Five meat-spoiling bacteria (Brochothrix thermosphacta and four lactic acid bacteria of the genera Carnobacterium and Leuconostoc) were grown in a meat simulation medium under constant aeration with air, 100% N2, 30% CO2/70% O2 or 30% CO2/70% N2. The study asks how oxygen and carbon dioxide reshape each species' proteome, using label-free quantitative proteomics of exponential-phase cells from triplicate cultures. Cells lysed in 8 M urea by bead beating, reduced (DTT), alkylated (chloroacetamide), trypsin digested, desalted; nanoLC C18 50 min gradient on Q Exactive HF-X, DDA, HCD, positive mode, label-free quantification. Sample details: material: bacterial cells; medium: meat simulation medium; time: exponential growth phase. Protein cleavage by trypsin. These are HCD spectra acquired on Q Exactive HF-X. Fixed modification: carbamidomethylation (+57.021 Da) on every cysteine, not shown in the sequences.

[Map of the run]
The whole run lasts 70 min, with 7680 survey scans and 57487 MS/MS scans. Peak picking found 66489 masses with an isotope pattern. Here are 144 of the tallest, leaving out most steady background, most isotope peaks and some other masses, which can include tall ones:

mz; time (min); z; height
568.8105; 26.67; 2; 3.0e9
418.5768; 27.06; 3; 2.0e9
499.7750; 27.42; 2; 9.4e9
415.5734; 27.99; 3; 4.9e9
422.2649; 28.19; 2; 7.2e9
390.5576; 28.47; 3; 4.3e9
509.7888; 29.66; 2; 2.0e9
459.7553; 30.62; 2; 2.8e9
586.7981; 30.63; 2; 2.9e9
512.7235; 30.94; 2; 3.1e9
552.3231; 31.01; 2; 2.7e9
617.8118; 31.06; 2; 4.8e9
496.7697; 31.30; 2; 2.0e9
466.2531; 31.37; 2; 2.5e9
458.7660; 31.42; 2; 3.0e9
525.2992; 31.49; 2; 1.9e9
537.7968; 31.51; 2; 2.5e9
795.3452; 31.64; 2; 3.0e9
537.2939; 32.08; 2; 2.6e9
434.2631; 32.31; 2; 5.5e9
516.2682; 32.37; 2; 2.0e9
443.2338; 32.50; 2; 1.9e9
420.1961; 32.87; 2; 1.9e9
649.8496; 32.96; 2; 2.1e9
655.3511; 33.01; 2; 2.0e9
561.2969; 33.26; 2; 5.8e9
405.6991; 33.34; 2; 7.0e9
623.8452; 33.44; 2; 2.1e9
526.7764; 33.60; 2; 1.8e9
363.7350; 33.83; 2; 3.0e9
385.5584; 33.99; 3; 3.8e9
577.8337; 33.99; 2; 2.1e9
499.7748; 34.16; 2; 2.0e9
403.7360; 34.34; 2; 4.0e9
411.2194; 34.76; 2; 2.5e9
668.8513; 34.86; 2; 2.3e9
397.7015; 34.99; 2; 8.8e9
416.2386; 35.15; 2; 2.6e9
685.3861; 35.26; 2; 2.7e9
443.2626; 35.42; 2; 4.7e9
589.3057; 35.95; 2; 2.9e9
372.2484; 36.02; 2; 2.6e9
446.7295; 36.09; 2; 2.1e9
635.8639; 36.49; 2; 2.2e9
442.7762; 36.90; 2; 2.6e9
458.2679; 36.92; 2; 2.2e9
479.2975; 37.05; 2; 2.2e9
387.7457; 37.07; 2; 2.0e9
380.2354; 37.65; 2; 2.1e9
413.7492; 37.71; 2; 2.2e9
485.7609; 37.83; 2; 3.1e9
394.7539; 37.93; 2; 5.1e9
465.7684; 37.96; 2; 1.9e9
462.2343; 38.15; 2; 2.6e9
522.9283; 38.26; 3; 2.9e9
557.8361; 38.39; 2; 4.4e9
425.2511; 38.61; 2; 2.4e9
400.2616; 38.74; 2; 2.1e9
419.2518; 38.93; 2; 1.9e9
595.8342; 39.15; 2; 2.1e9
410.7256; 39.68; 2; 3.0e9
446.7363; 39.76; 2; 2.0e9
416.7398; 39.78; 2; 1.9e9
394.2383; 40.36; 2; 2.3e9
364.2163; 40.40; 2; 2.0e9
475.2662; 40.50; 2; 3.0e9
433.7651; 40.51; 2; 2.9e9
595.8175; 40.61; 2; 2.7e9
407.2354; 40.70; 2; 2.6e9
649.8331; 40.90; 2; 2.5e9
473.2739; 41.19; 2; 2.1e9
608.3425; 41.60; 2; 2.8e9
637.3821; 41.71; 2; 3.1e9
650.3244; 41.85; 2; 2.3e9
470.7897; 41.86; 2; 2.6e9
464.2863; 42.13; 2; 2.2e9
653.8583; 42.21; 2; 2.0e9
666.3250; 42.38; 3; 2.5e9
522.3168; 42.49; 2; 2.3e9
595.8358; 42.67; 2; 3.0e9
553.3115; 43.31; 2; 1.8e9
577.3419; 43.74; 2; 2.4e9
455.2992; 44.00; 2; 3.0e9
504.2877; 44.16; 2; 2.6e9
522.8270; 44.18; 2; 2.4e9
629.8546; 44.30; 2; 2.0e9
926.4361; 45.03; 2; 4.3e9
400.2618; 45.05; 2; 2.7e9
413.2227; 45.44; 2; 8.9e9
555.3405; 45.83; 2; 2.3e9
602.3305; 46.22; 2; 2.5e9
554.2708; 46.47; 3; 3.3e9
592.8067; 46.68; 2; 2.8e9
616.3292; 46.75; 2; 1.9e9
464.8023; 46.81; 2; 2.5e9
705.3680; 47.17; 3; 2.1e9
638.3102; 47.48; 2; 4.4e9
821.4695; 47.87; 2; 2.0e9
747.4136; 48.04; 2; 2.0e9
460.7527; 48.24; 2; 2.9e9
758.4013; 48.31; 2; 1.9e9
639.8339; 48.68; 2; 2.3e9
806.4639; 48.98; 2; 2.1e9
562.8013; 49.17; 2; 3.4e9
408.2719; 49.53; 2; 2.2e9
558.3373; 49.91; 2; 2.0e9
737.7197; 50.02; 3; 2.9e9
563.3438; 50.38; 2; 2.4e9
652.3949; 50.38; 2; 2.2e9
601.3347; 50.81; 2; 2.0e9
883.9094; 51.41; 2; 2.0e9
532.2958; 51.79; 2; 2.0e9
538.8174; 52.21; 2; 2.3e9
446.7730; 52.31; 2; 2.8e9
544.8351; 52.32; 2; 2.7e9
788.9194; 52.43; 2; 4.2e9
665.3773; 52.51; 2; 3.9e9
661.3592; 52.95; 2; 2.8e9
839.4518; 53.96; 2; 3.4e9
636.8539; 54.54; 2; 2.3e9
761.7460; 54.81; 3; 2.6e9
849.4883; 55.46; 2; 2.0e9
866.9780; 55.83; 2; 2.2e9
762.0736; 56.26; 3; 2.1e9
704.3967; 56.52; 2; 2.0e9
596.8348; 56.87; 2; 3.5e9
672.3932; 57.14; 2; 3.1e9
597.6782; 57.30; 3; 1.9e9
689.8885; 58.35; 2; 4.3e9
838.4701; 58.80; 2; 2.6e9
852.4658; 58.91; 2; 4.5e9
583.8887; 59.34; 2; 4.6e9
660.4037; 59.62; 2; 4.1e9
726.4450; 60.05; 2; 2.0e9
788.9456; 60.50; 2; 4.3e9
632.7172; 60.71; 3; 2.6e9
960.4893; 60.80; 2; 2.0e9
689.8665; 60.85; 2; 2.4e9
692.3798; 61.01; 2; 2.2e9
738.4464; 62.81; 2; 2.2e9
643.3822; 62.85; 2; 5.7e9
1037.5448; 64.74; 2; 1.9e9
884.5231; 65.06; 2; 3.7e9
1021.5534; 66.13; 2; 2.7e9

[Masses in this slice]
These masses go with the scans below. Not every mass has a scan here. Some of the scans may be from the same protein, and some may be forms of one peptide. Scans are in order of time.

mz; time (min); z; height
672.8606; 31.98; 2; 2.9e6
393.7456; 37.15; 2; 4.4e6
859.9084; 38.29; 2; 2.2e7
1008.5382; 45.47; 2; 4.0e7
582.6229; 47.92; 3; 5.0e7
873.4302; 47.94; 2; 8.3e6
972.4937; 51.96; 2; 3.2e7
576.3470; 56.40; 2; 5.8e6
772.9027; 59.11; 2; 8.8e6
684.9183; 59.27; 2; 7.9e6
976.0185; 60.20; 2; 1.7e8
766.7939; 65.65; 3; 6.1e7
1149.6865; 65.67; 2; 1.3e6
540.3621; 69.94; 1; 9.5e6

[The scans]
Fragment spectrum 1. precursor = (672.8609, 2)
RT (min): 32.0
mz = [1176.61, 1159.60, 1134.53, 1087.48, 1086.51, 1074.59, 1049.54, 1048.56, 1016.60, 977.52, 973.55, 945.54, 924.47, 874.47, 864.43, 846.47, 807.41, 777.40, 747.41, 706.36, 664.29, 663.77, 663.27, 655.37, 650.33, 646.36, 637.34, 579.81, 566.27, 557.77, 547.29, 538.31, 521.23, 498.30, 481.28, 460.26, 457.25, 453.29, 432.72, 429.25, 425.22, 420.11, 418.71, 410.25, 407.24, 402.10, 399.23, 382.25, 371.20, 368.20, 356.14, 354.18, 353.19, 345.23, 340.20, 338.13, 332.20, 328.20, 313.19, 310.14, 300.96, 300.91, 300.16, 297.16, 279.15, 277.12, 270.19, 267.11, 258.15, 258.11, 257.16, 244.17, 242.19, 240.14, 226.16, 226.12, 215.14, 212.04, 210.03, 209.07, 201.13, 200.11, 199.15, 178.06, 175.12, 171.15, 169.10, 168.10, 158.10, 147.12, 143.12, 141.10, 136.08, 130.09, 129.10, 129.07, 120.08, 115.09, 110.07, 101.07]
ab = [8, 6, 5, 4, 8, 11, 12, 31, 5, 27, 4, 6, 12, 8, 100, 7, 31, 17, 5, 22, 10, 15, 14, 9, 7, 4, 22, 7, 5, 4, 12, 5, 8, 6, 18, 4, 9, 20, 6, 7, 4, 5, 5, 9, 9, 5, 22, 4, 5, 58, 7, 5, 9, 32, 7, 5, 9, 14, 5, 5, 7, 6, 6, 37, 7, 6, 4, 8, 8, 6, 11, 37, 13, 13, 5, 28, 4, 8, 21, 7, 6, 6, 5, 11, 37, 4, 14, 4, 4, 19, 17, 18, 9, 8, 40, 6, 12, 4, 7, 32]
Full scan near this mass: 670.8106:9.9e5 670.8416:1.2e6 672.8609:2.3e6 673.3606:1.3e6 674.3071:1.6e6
Call: APQAIGPYSQGQK - 99%
Peak annotations: 147.12 y1 | 332.20 y3 | 460.26 y4 | 547.29 y5 | 807.41 y7 | 864.43 y8 | 432.72 y8^2+ | 977.52 y9 | 1048.56 y10 | 637.34 y12^2+ | 169.10 b2 | 297.16 b3 | 368.20 b4 | 481.28 b5 | 538.31 b6 | 129.10 y1-18 | 130.09 y1-17 | 257.16 y2-18 | 258.15 y2-17 | 1159.60 y11-17 | 579.81 y11-18^2+ | 279.15 b3-18 | 141.10 a2 | 340.20 a4 | 453.29 a5 | 313.19 internal QAI | 410.25 internal PQAI | 101.07 imm. Q | 136.08 imm. Y

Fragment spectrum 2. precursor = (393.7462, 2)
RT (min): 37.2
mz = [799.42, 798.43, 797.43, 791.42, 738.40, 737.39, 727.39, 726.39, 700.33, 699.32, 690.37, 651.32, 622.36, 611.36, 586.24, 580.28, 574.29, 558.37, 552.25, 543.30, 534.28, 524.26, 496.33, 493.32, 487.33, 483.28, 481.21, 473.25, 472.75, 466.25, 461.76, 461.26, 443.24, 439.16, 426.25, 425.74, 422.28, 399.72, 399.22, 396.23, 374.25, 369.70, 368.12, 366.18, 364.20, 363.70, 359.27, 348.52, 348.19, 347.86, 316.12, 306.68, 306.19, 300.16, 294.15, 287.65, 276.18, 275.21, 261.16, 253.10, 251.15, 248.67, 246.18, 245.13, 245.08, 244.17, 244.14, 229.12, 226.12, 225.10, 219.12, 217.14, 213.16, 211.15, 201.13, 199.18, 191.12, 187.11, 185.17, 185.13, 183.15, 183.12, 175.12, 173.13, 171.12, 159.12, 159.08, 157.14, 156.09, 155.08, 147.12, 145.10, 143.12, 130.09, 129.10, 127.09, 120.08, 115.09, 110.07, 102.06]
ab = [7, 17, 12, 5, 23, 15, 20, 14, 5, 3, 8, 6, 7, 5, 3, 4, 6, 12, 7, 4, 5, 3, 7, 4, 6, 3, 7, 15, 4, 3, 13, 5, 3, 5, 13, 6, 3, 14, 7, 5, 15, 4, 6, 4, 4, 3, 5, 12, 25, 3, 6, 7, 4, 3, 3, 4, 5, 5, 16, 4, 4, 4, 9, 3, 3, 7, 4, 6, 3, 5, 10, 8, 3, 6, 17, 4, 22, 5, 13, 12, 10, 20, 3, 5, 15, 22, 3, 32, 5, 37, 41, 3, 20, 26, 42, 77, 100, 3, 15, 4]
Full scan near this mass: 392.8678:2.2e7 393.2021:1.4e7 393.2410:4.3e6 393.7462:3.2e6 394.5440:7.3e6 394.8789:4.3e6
Call: EVALLNK - 90%
Peak annotations: 147.12 y1 | 261.16 y2 | 374.25 y3 | 487.33 y4 | 244.17 y4^2+ | 558.37 y5 | 229.12 b2 | 300.16 b3 | 129.10 y1-18 | 130.09 y1-17 | 244.14 y2-17 | 622.36 b6-18 | 102.06 a1 | 201.13 a2

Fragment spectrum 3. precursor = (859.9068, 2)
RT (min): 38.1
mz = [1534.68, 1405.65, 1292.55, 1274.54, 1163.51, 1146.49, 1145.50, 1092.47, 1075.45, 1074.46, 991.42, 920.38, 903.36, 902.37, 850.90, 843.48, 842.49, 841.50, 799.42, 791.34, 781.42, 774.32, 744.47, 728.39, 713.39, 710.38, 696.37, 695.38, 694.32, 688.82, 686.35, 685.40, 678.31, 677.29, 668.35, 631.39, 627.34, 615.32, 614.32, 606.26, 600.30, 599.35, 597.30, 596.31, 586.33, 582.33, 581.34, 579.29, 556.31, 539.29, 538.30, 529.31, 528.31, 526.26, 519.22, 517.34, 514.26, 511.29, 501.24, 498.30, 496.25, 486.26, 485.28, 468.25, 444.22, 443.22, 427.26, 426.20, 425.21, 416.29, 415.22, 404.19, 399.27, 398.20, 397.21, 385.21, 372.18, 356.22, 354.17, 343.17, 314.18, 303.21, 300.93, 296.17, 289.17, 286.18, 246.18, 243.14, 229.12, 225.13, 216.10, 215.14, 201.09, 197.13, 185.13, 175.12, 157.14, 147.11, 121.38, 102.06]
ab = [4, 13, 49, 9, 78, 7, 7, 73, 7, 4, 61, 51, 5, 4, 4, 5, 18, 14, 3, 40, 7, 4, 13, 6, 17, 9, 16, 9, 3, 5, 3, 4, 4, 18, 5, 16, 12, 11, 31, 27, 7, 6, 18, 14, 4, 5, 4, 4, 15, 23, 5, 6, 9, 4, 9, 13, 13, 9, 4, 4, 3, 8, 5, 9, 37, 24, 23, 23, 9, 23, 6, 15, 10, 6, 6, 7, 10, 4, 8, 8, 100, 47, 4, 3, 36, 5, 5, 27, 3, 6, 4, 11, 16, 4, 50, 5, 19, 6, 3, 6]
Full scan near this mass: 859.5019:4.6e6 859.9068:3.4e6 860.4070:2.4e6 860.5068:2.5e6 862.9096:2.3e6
Call: LAELEATAENASDDNR - 99%
Peak annotations: 175.12 y1 | 289.17 y2 | 404.19 y3 | 519.22 y4 | 606.26 y5 | 677.29 y6 | 791.34 y7 | 920.38 y8 | 991.42 y9 | 1092.47 y10 | 1163.51 y11 | 1292.55 y12 | 1405.65 y13 | 1534.68 y14 | 185.13 b2 | 314.18 b3 | 427.26 b4 | 556.31 b5 | 627.34 b6 | 728.39 b7 | 774.32 y7-17 | 902.37 y8-18 | 903.36 y8-17 | 1074.46 y10-18 | 1075.45 y10-17 | 1145.50 y11-18 | 1146.49 y11-17 | 1274.54 y12-18 | 694.32 y13-18^2+ | 296.17 b3-18 | 538.30 b5-18 | 710.38 b7-18 | 781.42 b8-18 | 157.14 a2 | 286.18 a3 | 399.27 a4 | 528.31 a5 | 599.35 a6 | 850.90 parent-18^2+ | 201.09 internal AE | 215.14 internal EL-28 | 225.13 internal EL-18 | 243.14 internal EL | 354.17 internal ELE-18 | 372.18 internal ELE | 415.22 internal LEAT | 443.22 internal AELE | 102.06 imm. E

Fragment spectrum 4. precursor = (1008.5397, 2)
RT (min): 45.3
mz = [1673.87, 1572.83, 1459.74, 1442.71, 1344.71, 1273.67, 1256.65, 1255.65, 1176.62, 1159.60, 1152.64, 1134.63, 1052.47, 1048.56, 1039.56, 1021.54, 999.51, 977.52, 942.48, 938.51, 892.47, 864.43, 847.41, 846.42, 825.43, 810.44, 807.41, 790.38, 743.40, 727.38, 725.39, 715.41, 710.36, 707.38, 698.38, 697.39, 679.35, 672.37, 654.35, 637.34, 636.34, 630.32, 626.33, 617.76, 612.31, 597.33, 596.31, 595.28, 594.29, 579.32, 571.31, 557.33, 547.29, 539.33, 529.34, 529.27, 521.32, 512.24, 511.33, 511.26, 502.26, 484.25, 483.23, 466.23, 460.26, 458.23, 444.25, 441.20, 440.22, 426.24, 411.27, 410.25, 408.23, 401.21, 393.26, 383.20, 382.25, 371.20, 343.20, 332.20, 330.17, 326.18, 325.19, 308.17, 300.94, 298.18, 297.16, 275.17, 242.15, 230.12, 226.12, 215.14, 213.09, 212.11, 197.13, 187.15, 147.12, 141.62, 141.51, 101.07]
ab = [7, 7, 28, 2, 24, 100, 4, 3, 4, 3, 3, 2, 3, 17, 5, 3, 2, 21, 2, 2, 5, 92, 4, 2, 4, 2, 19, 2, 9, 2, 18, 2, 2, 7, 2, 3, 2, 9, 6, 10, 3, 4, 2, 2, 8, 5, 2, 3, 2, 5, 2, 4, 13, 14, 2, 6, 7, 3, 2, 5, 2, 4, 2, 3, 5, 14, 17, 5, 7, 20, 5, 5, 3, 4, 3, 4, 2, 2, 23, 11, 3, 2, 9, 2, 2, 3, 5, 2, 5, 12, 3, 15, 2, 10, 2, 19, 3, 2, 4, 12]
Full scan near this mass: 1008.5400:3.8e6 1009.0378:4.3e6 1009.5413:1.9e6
Against scan 1, the neutral mass is about 671.36 Da heavier. Shared peaks include that scan's y3, y4, y5, y7, y8, y9, y10 and y12^2+. Shifted by that mass: scan 1's b4 to 1039.56 (b10 here), b5 to 1152.64 (b11 here).
Call: TIQTLDAPQAIGPYSQGQK - 99%
Peak annotations: 147.12 y1 | 275.17 y2 | 332.20 y3 | 460.26 y4 | 547.29 y5 | 710.36 y6 | 807.41 y7 | 864.43 y8 | 977.52 y9 | 1048.56 y10 | 1176.62 y11 | 1273.67 y12 | 637.34 y12^2+ | 1344.71 y13 | 1459.74 y14 | 1572.83 y15 | 1673.87 y16 | 215.14 b2 | 343.20 b3 | 444.25 b4 | 557.33 b5 | 672.37 b6 | 743.40 b7 | 1039.56 b10 | 1152.64 b11 | 790.38 y7-17 | 846.42 y8-18 | 847.41 y8-17 | 1159.60 y11-17 | 1255.65 y12-18 | 1256.65 y12-17 | 1442.71 y14-17 | 892.47 y17-18^2+ | 197.13 b2-18 | 325.19 b3-18 | 326.18 b3-17 | 426.24 b4-18 | 539.33 b5-18 | 654.35 b6-18 | 725.39 b7-18 | 1021.54 b10-18 | 1134.63 b11-18 | 187.15 a2 | 529.34 a5 | 715.41 a7 | 212.11 internal QT-18 | 226.12 internal PQ | 230.12 internal QT | 242.15 internal IQ | 297.16 internal APQ | 330.17 internal TLD | 401.21 internal TLDA | 410.25 internal PQAI | 458.23 internal QTLD | 101.07 imm. Q

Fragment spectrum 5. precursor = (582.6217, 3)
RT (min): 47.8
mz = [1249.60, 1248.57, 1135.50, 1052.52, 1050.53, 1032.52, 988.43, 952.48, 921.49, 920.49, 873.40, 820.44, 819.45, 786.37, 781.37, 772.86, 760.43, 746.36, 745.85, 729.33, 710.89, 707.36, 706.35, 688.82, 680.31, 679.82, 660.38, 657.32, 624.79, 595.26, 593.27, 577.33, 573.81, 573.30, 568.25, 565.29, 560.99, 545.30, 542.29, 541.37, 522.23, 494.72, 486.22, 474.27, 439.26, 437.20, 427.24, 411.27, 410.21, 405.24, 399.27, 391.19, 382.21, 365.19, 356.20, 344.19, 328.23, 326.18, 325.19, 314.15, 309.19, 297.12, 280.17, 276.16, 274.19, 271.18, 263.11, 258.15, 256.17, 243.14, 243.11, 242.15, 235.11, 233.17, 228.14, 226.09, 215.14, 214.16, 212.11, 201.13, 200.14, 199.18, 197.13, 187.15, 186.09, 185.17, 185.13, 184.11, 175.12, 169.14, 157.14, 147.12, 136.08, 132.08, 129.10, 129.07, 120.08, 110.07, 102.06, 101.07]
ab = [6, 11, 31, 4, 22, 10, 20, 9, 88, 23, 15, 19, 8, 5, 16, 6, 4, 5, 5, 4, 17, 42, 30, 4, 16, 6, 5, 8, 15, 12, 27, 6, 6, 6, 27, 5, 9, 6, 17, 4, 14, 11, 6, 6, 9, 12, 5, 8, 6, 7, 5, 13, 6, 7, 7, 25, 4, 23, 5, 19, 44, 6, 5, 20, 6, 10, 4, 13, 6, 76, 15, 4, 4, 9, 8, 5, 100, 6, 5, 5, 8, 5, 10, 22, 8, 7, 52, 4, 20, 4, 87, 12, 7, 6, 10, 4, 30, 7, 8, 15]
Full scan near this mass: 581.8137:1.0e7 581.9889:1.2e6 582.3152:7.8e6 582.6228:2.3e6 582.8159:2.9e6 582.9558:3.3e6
Call: ALANQLFDSEDHMVR - 99%
Peak annotations: 175.12 y1 | 274.19 y2 | 405.24 y3 | 542.29 y4 | 657.32 y5 | 873.40 y7 | 437.20 y7^2+ | 988.43 y8 | 494.72 y8^2+ | 1135.50 y9 | 568.25 y9^2+ | 1248.57 y10 | 624.79 y10^2+ | 688.82 y11^2+ | 745.85 y12^2+ | 781.37 y13^2+ | 185.13 b2 | 256.17 b3 | 786.37 b14^2+ | 679.82 y11-18^2+ | 680.31 y11-17^2+ | 772.86 y13-17^2+ | 157.14 a2 | 314.15 internal ANQ | 356.20 internal NQL | 427.24 internal LANQ | 101.07 imm. Q | 102.06 imm. E | 110.07 imm. H | 120.08 imm. F | 746.36 y12^2+ 13C
Apparently also in the isolation window: IETILAMDEK (2+, m/z 581.81): 147.12 y1 | 243.14 b2 | 276.16 y2 | 344.19 b3 | 391.19 y3 | 522.23 y4 | 593.27 y5 | 706.35 y6 | 819.45 y7 | 920.49 y8

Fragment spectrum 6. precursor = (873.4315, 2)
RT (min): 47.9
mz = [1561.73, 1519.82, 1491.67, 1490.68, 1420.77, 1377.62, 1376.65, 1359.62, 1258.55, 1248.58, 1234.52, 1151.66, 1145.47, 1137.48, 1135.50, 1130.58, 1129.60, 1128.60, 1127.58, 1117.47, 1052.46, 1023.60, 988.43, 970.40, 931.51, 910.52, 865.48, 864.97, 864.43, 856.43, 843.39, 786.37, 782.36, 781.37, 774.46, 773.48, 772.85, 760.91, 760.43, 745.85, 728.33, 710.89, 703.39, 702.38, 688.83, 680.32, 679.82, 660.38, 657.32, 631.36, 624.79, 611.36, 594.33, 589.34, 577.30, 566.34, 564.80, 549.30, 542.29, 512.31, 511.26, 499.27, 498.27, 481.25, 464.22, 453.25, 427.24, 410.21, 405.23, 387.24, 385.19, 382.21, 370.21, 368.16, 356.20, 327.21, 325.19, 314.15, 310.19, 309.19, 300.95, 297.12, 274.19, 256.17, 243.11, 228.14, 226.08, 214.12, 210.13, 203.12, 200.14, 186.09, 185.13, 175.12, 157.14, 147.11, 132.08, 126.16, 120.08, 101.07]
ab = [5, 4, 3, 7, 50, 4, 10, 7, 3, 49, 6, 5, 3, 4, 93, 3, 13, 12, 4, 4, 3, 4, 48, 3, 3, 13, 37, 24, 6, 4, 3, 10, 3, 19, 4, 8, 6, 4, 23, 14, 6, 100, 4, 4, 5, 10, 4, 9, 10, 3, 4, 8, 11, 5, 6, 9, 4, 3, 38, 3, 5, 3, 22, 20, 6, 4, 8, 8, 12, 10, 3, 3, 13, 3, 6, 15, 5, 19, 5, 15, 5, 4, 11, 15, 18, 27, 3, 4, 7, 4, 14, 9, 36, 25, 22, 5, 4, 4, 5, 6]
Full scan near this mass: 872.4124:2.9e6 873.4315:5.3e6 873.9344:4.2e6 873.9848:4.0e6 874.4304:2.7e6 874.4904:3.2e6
Same neutral mass as scan 5, in a different charge state and at about the same time. Shared peaks include scan 5's y5, y8, y9, y10, y10^2+, y11^2+, y12^2+ and y13^2+.
Call: ALANQLFDSEDHMVR - 99%
Peak annotations: 175.12 y1 | 274.19 y2 | 405.23 y3 | 542.29 y4 | 657.32 y5 | 786.37 y6 | 988.43 y8 | 1135.50 y9 | 1248.58 y10 | 624.79 y10^2+ | 1376.65 y11 | 688.83 y11^2+ | 1490.68 y12 | 745.85 y12^2+ | 1561.73 y13 | 781.37 y13^2+ | 185.13 b2 | 256.17 b3 | 370.21 b4 | 498.27 b5 | 611.36 b6 | 1359.62 y11-17 | 679.82 y11-18^2+ | 680.32 y11-17^2+ | 772.85 y13-17^2+ | 481.25 b5-17 | 594.33 b6-17 | 856.43 b8-17 | 728.33 b13-17^2+ | 157.14 a2 | 864.43 parent-18^2+ | 186.09 internal AN | 243.11 internal NQ | 314.15 internal ANQ | 356.20 internal NQL | 427.24 internal LANQ | 101.07 imm. Q | 120.08 imm. F
Apparently also in the isolation window: QVVPGDQLHLAAEITR (2+, m/z 873.99): 228.14 b2 | 327.21 b3 | 589.34 y5 | 660.38 y6 | 910.52 y8 | 1420.77 y13

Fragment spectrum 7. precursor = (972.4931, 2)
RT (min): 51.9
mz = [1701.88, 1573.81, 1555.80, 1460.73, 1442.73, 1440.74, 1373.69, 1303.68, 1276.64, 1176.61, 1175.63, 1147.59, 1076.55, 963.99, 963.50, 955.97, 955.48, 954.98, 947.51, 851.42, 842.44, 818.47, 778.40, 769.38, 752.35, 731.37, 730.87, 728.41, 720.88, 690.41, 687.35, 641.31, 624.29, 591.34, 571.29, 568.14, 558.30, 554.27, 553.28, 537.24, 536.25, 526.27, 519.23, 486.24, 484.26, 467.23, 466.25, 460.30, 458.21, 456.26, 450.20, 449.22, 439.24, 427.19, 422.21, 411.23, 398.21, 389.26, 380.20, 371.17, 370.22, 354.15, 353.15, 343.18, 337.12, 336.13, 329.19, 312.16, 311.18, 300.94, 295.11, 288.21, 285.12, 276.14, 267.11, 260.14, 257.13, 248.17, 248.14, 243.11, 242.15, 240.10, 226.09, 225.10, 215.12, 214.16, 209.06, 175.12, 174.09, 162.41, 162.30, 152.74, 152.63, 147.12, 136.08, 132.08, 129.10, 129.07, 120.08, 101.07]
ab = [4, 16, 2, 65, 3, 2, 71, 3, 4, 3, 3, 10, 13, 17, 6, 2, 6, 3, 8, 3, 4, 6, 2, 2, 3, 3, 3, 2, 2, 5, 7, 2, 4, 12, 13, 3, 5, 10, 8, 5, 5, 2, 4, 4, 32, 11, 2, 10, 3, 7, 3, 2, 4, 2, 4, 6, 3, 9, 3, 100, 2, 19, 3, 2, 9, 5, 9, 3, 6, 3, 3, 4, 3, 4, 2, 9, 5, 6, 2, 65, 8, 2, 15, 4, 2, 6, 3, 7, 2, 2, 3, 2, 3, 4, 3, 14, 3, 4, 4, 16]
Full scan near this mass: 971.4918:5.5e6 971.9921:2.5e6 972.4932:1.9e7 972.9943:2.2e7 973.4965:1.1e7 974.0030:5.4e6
Call: NQQISPEAEEQVMATLR - 99%
Peak annotations: 175.12 y1 | 288.21 y2 | 389.26 y3 | 460.30 y4 | 591.34 y5 | 690.41 y6 | 818.47 y7 | 947.51 y8 | 1076.55 y9 | 1147.59 y10 | 1276.64 y11 | 1373.69 y12 | 687.35 y12^2+ | 1460.73 y13 | 730.87 y13^2+ | 1573.81 y14 | 1701.88 y15 | 243.11 b2 | 371.17 b3 | 484.26 b4 | 571.29 b5 | 1442.73 y13-18 | 1555.80 y14-18 | 778.40 y14-18^2+ | 842.44 y15-18^2+ | 225.10 b2-18 | 226.09 b2-17 | 354.15 b3-17 | 466.25 b4-18 | 467.23 b4-17 | 553.28 b5-18 | 554.27 b5-17 | 215.12 a2 | 343.18 a3 | 456.26 a4 | 214.16 internal QI-28 | 242.15 internal QI | 257.13 internal QQ | 311.18 internal QIS-18 | 329.19 internal QIS | 370.22 internal QQI | 427.19 internal PEAE | 101.07 imm. Q | 731.37 y13^2+ 13C

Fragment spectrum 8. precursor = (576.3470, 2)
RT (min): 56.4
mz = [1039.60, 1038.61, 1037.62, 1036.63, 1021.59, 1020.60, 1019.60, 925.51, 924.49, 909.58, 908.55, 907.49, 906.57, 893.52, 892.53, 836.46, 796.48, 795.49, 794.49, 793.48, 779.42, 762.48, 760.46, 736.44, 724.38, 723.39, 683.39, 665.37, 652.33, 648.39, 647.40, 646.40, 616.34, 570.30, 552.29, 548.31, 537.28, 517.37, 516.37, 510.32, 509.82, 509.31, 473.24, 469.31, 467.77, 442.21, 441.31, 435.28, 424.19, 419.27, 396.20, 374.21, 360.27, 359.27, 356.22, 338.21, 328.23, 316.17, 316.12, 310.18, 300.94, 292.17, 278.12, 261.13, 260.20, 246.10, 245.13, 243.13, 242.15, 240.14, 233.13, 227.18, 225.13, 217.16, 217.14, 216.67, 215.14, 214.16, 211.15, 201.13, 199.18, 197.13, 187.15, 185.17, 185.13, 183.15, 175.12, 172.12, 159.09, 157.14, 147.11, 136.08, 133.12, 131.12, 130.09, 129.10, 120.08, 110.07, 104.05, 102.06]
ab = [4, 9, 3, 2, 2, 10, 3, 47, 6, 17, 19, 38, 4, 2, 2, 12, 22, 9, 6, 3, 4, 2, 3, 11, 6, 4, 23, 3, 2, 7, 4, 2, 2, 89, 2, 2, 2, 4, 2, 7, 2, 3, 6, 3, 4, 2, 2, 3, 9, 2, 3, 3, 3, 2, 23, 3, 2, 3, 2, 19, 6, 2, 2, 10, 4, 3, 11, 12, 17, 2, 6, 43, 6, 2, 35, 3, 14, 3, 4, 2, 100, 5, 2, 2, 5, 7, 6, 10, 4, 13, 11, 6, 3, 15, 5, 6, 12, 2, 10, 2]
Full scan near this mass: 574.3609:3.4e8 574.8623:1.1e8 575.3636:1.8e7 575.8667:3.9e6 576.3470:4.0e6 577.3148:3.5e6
Call: LLEILPYYK - 99%
Peak annotations: 147.11 y1 | 310.18 y2 | 473.24 y3 | 570.30 y4 | 683.39 y5 | 796.48 y6 | 925.51 y7 | 1038.61 y8 | 227.18 b2 | 356.22 b3 | 469.31 b4 | 129.10 y1-18 | 130.09 y1-17 | 292.17 y2-18 | 552.29 y4-18 | 1020.60 y8-18 | 338.21 b3-18 | 199.18 a2 | 328.23 a3 | 441.31 a4 | 183.15 internal LP-28 | 211.15 internal LP | 233.13 internal PY-28 | 261.13 internal PY | 374.21 internal LPY | 424.19 internal PYY | 537.28 internal LPYY | 102.06 imm. E | 136.08 imm. Y
Apparently also in the isolation window: MLAGMNVFIR (2+, m/z 576.31): 175.12 y1 | 245.13 b2 | 316.17 b3 | 435.28 y3 | 648.39 y5 | 836.46 y7 | 907.49 y8

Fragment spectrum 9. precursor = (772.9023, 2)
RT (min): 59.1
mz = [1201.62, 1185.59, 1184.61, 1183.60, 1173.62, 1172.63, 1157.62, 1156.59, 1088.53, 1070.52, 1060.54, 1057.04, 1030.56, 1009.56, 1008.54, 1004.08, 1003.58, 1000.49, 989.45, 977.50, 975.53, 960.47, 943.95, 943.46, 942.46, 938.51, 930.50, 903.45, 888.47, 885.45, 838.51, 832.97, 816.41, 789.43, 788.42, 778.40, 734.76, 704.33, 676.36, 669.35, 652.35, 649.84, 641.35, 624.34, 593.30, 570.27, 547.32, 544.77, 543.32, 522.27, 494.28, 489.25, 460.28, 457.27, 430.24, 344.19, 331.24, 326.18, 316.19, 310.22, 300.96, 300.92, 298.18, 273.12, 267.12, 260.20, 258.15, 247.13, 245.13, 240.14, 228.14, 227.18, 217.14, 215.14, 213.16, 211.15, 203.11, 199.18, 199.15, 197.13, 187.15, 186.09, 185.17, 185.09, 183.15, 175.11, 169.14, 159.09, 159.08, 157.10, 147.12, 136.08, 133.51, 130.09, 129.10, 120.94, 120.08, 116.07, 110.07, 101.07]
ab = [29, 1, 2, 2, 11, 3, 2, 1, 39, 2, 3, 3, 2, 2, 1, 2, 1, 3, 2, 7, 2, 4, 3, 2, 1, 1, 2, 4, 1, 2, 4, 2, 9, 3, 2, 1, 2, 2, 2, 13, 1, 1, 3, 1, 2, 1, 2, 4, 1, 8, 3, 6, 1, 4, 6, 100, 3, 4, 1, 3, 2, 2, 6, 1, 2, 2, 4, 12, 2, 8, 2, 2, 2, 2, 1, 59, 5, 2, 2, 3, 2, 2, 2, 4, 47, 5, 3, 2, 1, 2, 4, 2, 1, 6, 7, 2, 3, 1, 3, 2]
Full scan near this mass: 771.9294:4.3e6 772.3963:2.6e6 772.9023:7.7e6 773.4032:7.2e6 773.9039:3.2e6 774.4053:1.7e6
Call: VGDLHFFSGQIPLD - 99%
Peak annotations: 247.13 y2 | 344.19 y3 | 457.27 y4 | 157.10 b2 | 522.27 b5 | 669.35 b6 | 816.41 b7 | 903.45 b8 | 960.47 b9 | 1088.53 b10 | 544.77 b10^2+ | 1201.62 b11 | 649.84 b12^2+ | 326.18 y3-18 | 942.46 b9-18 | 1070.52 b10-18 | 1183.60 b11-18 | 129.10 a2 | 494.28 a5 | 641.35 a6 | 788.42 a7 | 1060.54 a10 | 1173.62 a11 | 183.15 internal IP-28 | 186.09 internal GQ | 211.15 internal IP | 273.12 internal SGQ | 101.07 imm. Q | 110.07 imm. H | 120.08 imm. F

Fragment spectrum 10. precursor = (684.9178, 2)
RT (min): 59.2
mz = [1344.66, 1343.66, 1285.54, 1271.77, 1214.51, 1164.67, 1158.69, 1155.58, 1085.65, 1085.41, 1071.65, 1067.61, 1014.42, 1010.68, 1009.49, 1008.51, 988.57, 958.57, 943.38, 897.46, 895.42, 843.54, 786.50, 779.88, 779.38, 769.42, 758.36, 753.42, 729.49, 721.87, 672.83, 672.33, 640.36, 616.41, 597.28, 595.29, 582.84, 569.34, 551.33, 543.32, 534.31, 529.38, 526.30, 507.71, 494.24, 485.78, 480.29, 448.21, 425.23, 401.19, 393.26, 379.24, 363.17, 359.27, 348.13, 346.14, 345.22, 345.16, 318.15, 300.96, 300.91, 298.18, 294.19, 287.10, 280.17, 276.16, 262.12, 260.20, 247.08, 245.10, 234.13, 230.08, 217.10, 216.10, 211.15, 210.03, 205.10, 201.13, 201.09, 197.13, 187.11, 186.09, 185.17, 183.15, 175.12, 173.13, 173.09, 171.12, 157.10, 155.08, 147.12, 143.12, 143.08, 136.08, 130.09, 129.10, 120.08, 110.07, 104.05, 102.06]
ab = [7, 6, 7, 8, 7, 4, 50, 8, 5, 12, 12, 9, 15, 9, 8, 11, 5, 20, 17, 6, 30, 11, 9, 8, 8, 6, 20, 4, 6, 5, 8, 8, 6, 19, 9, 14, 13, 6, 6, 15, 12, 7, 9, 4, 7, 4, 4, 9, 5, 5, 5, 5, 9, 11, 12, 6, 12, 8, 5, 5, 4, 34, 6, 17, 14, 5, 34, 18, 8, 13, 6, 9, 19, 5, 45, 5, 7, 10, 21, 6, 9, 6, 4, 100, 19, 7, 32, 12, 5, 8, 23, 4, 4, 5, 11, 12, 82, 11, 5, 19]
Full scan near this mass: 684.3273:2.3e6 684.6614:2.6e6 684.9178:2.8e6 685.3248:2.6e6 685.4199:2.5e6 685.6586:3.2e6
Call: PLSLDNISGIVLK - 99%
Peak annotations: 147.12 y1 | 260.20 y2 | 359.27 y3 | 529.38 y5 | 616.41 y6 | 729.49 y7 | 843.54 y8 | 958.57 y9 | 1071.65 y10 | 1158.69 y11 | 1271.77 y12 | 211.15 b2 | 298.18 b3 | 526.30 b5 | 753.42 b7 | 129.10 y1-18 | 130.09 y1-17 | 280.17 b3-18 | 393.26 b4-18 | 183.15 a2

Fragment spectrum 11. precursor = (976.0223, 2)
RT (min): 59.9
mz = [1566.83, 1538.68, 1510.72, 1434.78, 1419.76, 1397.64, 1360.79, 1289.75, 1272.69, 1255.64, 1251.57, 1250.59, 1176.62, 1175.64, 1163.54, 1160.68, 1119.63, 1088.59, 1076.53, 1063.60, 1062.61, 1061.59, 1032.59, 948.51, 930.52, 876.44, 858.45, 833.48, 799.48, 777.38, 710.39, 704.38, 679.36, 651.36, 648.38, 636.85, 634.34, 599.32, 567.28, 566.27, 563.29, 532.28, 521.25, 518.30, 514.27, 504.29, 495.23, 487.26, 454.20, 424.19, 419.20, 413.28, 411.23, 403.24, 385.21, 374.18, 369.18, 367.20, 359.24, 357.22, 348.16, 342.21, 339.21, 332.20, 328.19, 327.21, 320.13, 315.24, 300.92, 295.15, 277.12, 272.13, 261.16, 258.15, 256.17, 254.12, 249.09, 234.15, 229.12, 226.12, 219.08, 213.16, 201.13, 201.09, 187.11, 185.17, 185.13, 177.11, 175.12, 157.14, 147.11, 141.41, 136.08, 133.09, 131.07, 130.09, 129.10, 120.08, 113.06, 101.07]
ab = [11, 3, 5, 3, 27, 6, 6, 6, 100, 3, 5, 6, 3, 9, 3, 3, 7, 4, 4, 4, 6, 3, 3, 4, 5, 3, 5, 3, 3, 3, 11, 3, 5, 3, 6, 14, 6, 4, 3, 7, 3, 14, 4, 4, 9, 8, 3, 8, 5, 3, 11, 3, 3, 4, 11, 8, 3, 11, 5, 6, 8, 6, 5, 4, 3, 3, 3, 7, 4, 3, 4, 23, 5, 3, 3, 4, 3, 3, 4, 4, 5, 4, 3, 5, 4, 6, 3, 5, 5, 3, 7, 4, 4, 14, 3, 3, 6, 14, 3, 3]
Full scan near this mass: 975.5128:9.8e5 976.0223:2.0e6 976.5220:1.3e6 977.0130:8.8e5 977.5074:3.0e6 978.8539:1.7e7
Call: EAALFFPSGTMAQQIALR - 99%
Peak annotations: 175.12 y1 | 359.24 y3 | 799.48 y7 | 1175.64 y11 | 1272.69 y12 | 636.85 y12^2+ | 1419.76 y13 | 710.39 y13^2+ | 1566.83 y14 | 201.09 b2 | 272.13 b3 | 385.21 b4 | 532.28 b5 | 679.36 b6 | 254.12 b3-18 | 367.20 b4-18 | 514.27 b5-18 | 357.22 a4 | 504.29 a5 | 651.36 a6 | 157.14 internal AL-28 | 185.13 internal AL | 256.17 internal AAL | 261.16 internal LF | 295.15 internal FF | 332.20 internal ALF | 403.24 internal AALF | 101.07 imm. Q | 120.08 imm. F

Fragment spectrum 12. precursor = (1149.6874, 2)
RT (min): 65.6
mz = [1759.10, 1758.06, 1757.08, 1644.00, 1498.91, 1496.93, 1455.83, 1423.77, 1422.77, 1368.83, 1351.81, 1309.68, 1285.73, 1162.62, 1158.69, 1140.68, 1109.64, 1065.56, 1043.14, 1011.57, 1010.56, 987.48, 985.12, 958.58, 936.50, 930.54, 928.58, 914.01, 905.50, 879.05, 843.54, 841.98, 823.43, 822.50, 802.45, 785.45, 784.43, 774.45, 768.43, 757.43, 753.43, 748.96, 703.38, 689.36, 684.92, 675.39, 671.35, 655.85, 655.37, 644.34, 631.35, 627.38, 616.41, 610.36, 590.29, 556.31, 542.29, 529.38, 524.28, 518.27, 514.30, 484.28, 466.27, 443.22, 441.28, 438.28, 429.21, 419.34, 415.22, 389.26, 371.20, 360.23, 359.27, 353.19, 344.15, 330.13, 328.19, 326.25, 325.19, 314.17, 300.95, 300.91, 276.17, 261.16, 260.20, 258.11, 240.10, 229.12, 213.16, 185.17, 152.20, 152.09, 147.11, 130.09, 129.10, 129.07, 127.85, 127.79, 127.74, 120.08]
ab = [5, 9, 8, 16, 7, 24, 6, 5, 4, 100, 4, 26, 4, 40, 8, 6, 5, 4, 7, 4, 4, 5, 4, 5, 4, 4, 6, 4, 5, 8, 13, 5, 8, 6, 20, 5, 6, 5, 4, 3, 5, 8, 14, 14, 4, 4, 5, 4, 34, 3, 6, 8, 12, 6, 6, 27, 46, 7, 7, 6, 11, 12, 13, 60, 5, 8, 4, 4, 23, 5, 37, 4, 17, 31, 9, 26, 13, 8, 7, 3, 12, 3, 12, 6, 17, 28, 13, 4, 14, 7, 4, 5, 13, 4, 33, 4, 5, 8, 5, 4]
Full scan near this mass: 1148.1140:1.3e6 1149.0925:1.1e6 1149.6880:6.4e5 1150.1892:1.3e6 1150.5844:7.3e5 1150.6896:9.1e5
Relative to scan 10, the neutral mass is about 929.54 Da heavier. Shared peaks include scan 10's y1, y2, y3, y5, y6, y8, y9 and y11. Moved by the same mass: that scan's b2 to 1140.68 (b10 here), b5 to 1455.83 (b13 here).
Call: VDDIVLFKPLSLDNISGIVLK - 99%
Peak annotations: 147.11 y1 | 260.20 y2 | 359.27 y3 | 529.38 y5 | 616.41 y6 | 843.54 y8 | 958.58 y9 | 1158.69 y11 | 1368.83 y13 | 684.92 y13^2+ | 1496.93 y14 | 748.96 y14^2+ | 1644.00 y15 | 822.50 y15^2+ | 1757.08 y16 | 879.05 y16^2+ | 928.58 y17^2+ | 985.12 y18^2+ | 330.13 b3 | 443.22 b4 | 542.29 b5 | 655.37 b6 | 802.45 b7 | 930.54 b8 | 1140.68 b10 | 1455.83 b13 | 785.45 b14^2+ | 841.98 b15^2+ | 914.01 b17^2+ | 129.10 y1-18 | 130.09 y1-17 | 1351.81 y13-17 | 524.28 b5-18 | 784.43 b7-18 | 1010.56 b9-17 | 905.50 b17-17^2+ | 1011.57 b19-17^2+ | 415.22 a4 | 514.30 a5 | 627.38 a6 | 774.45 a7 | 185.17 internal IV-28 | 213.16 internal IV | 229.12 internal DI | 261.16 internal LF | 276.17 internal FK | 326.25 internal IVL | 328.19 internal DIV | 344.15 internal DDI | 360.23 internal VLF | 389.26 internal LFK | 441.28 internal DIVL | 120.08 imm. F

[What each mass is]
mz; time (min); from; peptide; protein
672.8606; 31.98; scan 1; APQAIGPYSQGQK; RidA family protein (A0A1D2LZJ1)
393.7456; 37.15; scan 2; EVALLNK; Low specificity L-threonine aldolase (A0A1D2LWJ5)
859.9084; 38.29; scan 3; LAELEATAENASDDNR; clpB
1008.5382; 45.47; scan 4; TIQTLDAPQAIGPYSQGQK; RidA family protein (A0A1D2LZJ1)
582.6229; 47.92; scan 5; ALANQLFDSEDHMVR; clpB
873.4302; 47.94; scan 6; ALANQLFDSEDHMVR; clpB
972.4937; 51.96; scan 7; NQQISPEAEEQVMATLR; clpB
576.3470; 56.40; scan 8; LLEILPYYK; Low specificity L-threonine aldolase (A0A1D2LWJ5)
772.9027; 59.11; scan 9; VGDLHFFSGQIPLD; RidA family protein (A0A1D2LZJ1)
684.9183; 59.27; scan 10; PLSLDNISGIVLK; clpB
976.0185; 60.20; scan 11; EAALFFPSGTMAQQIALR; Low specificity L-threonine aldolase (A0A1D2LWJ5)
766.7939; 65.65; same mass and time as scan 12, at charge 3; VDDIVLFKPLSLDNISGIVLK; clpB
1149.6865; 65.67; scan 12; VDDIVLFKPLSLDNISGIVLK; clpB
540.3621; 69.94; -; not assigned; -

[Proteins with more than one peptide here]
- Scans 1, 4 and 9: 3 peptides of RidA family protein (CNY62_01245, A0A1D2LZJ1). These scans cover residues 3-35 of its 126 residues.
- Scans 2, 8 and 11: 3 peptides of Low specificity L-threonine aldolase (CNY62_08480, A0A1D2LWJ5). These scans cover residues 21-27, 61-78 and 178-186 of its 357 residues.
- Scans 3, 5, 6, 7, 10 and 12: 5 peptides of Chaperone protein ClpB (clpB, A0A1D2LWE4). These scans cover residues 512-527, 619-633, 733-749 and 760-780 of its 862 residues.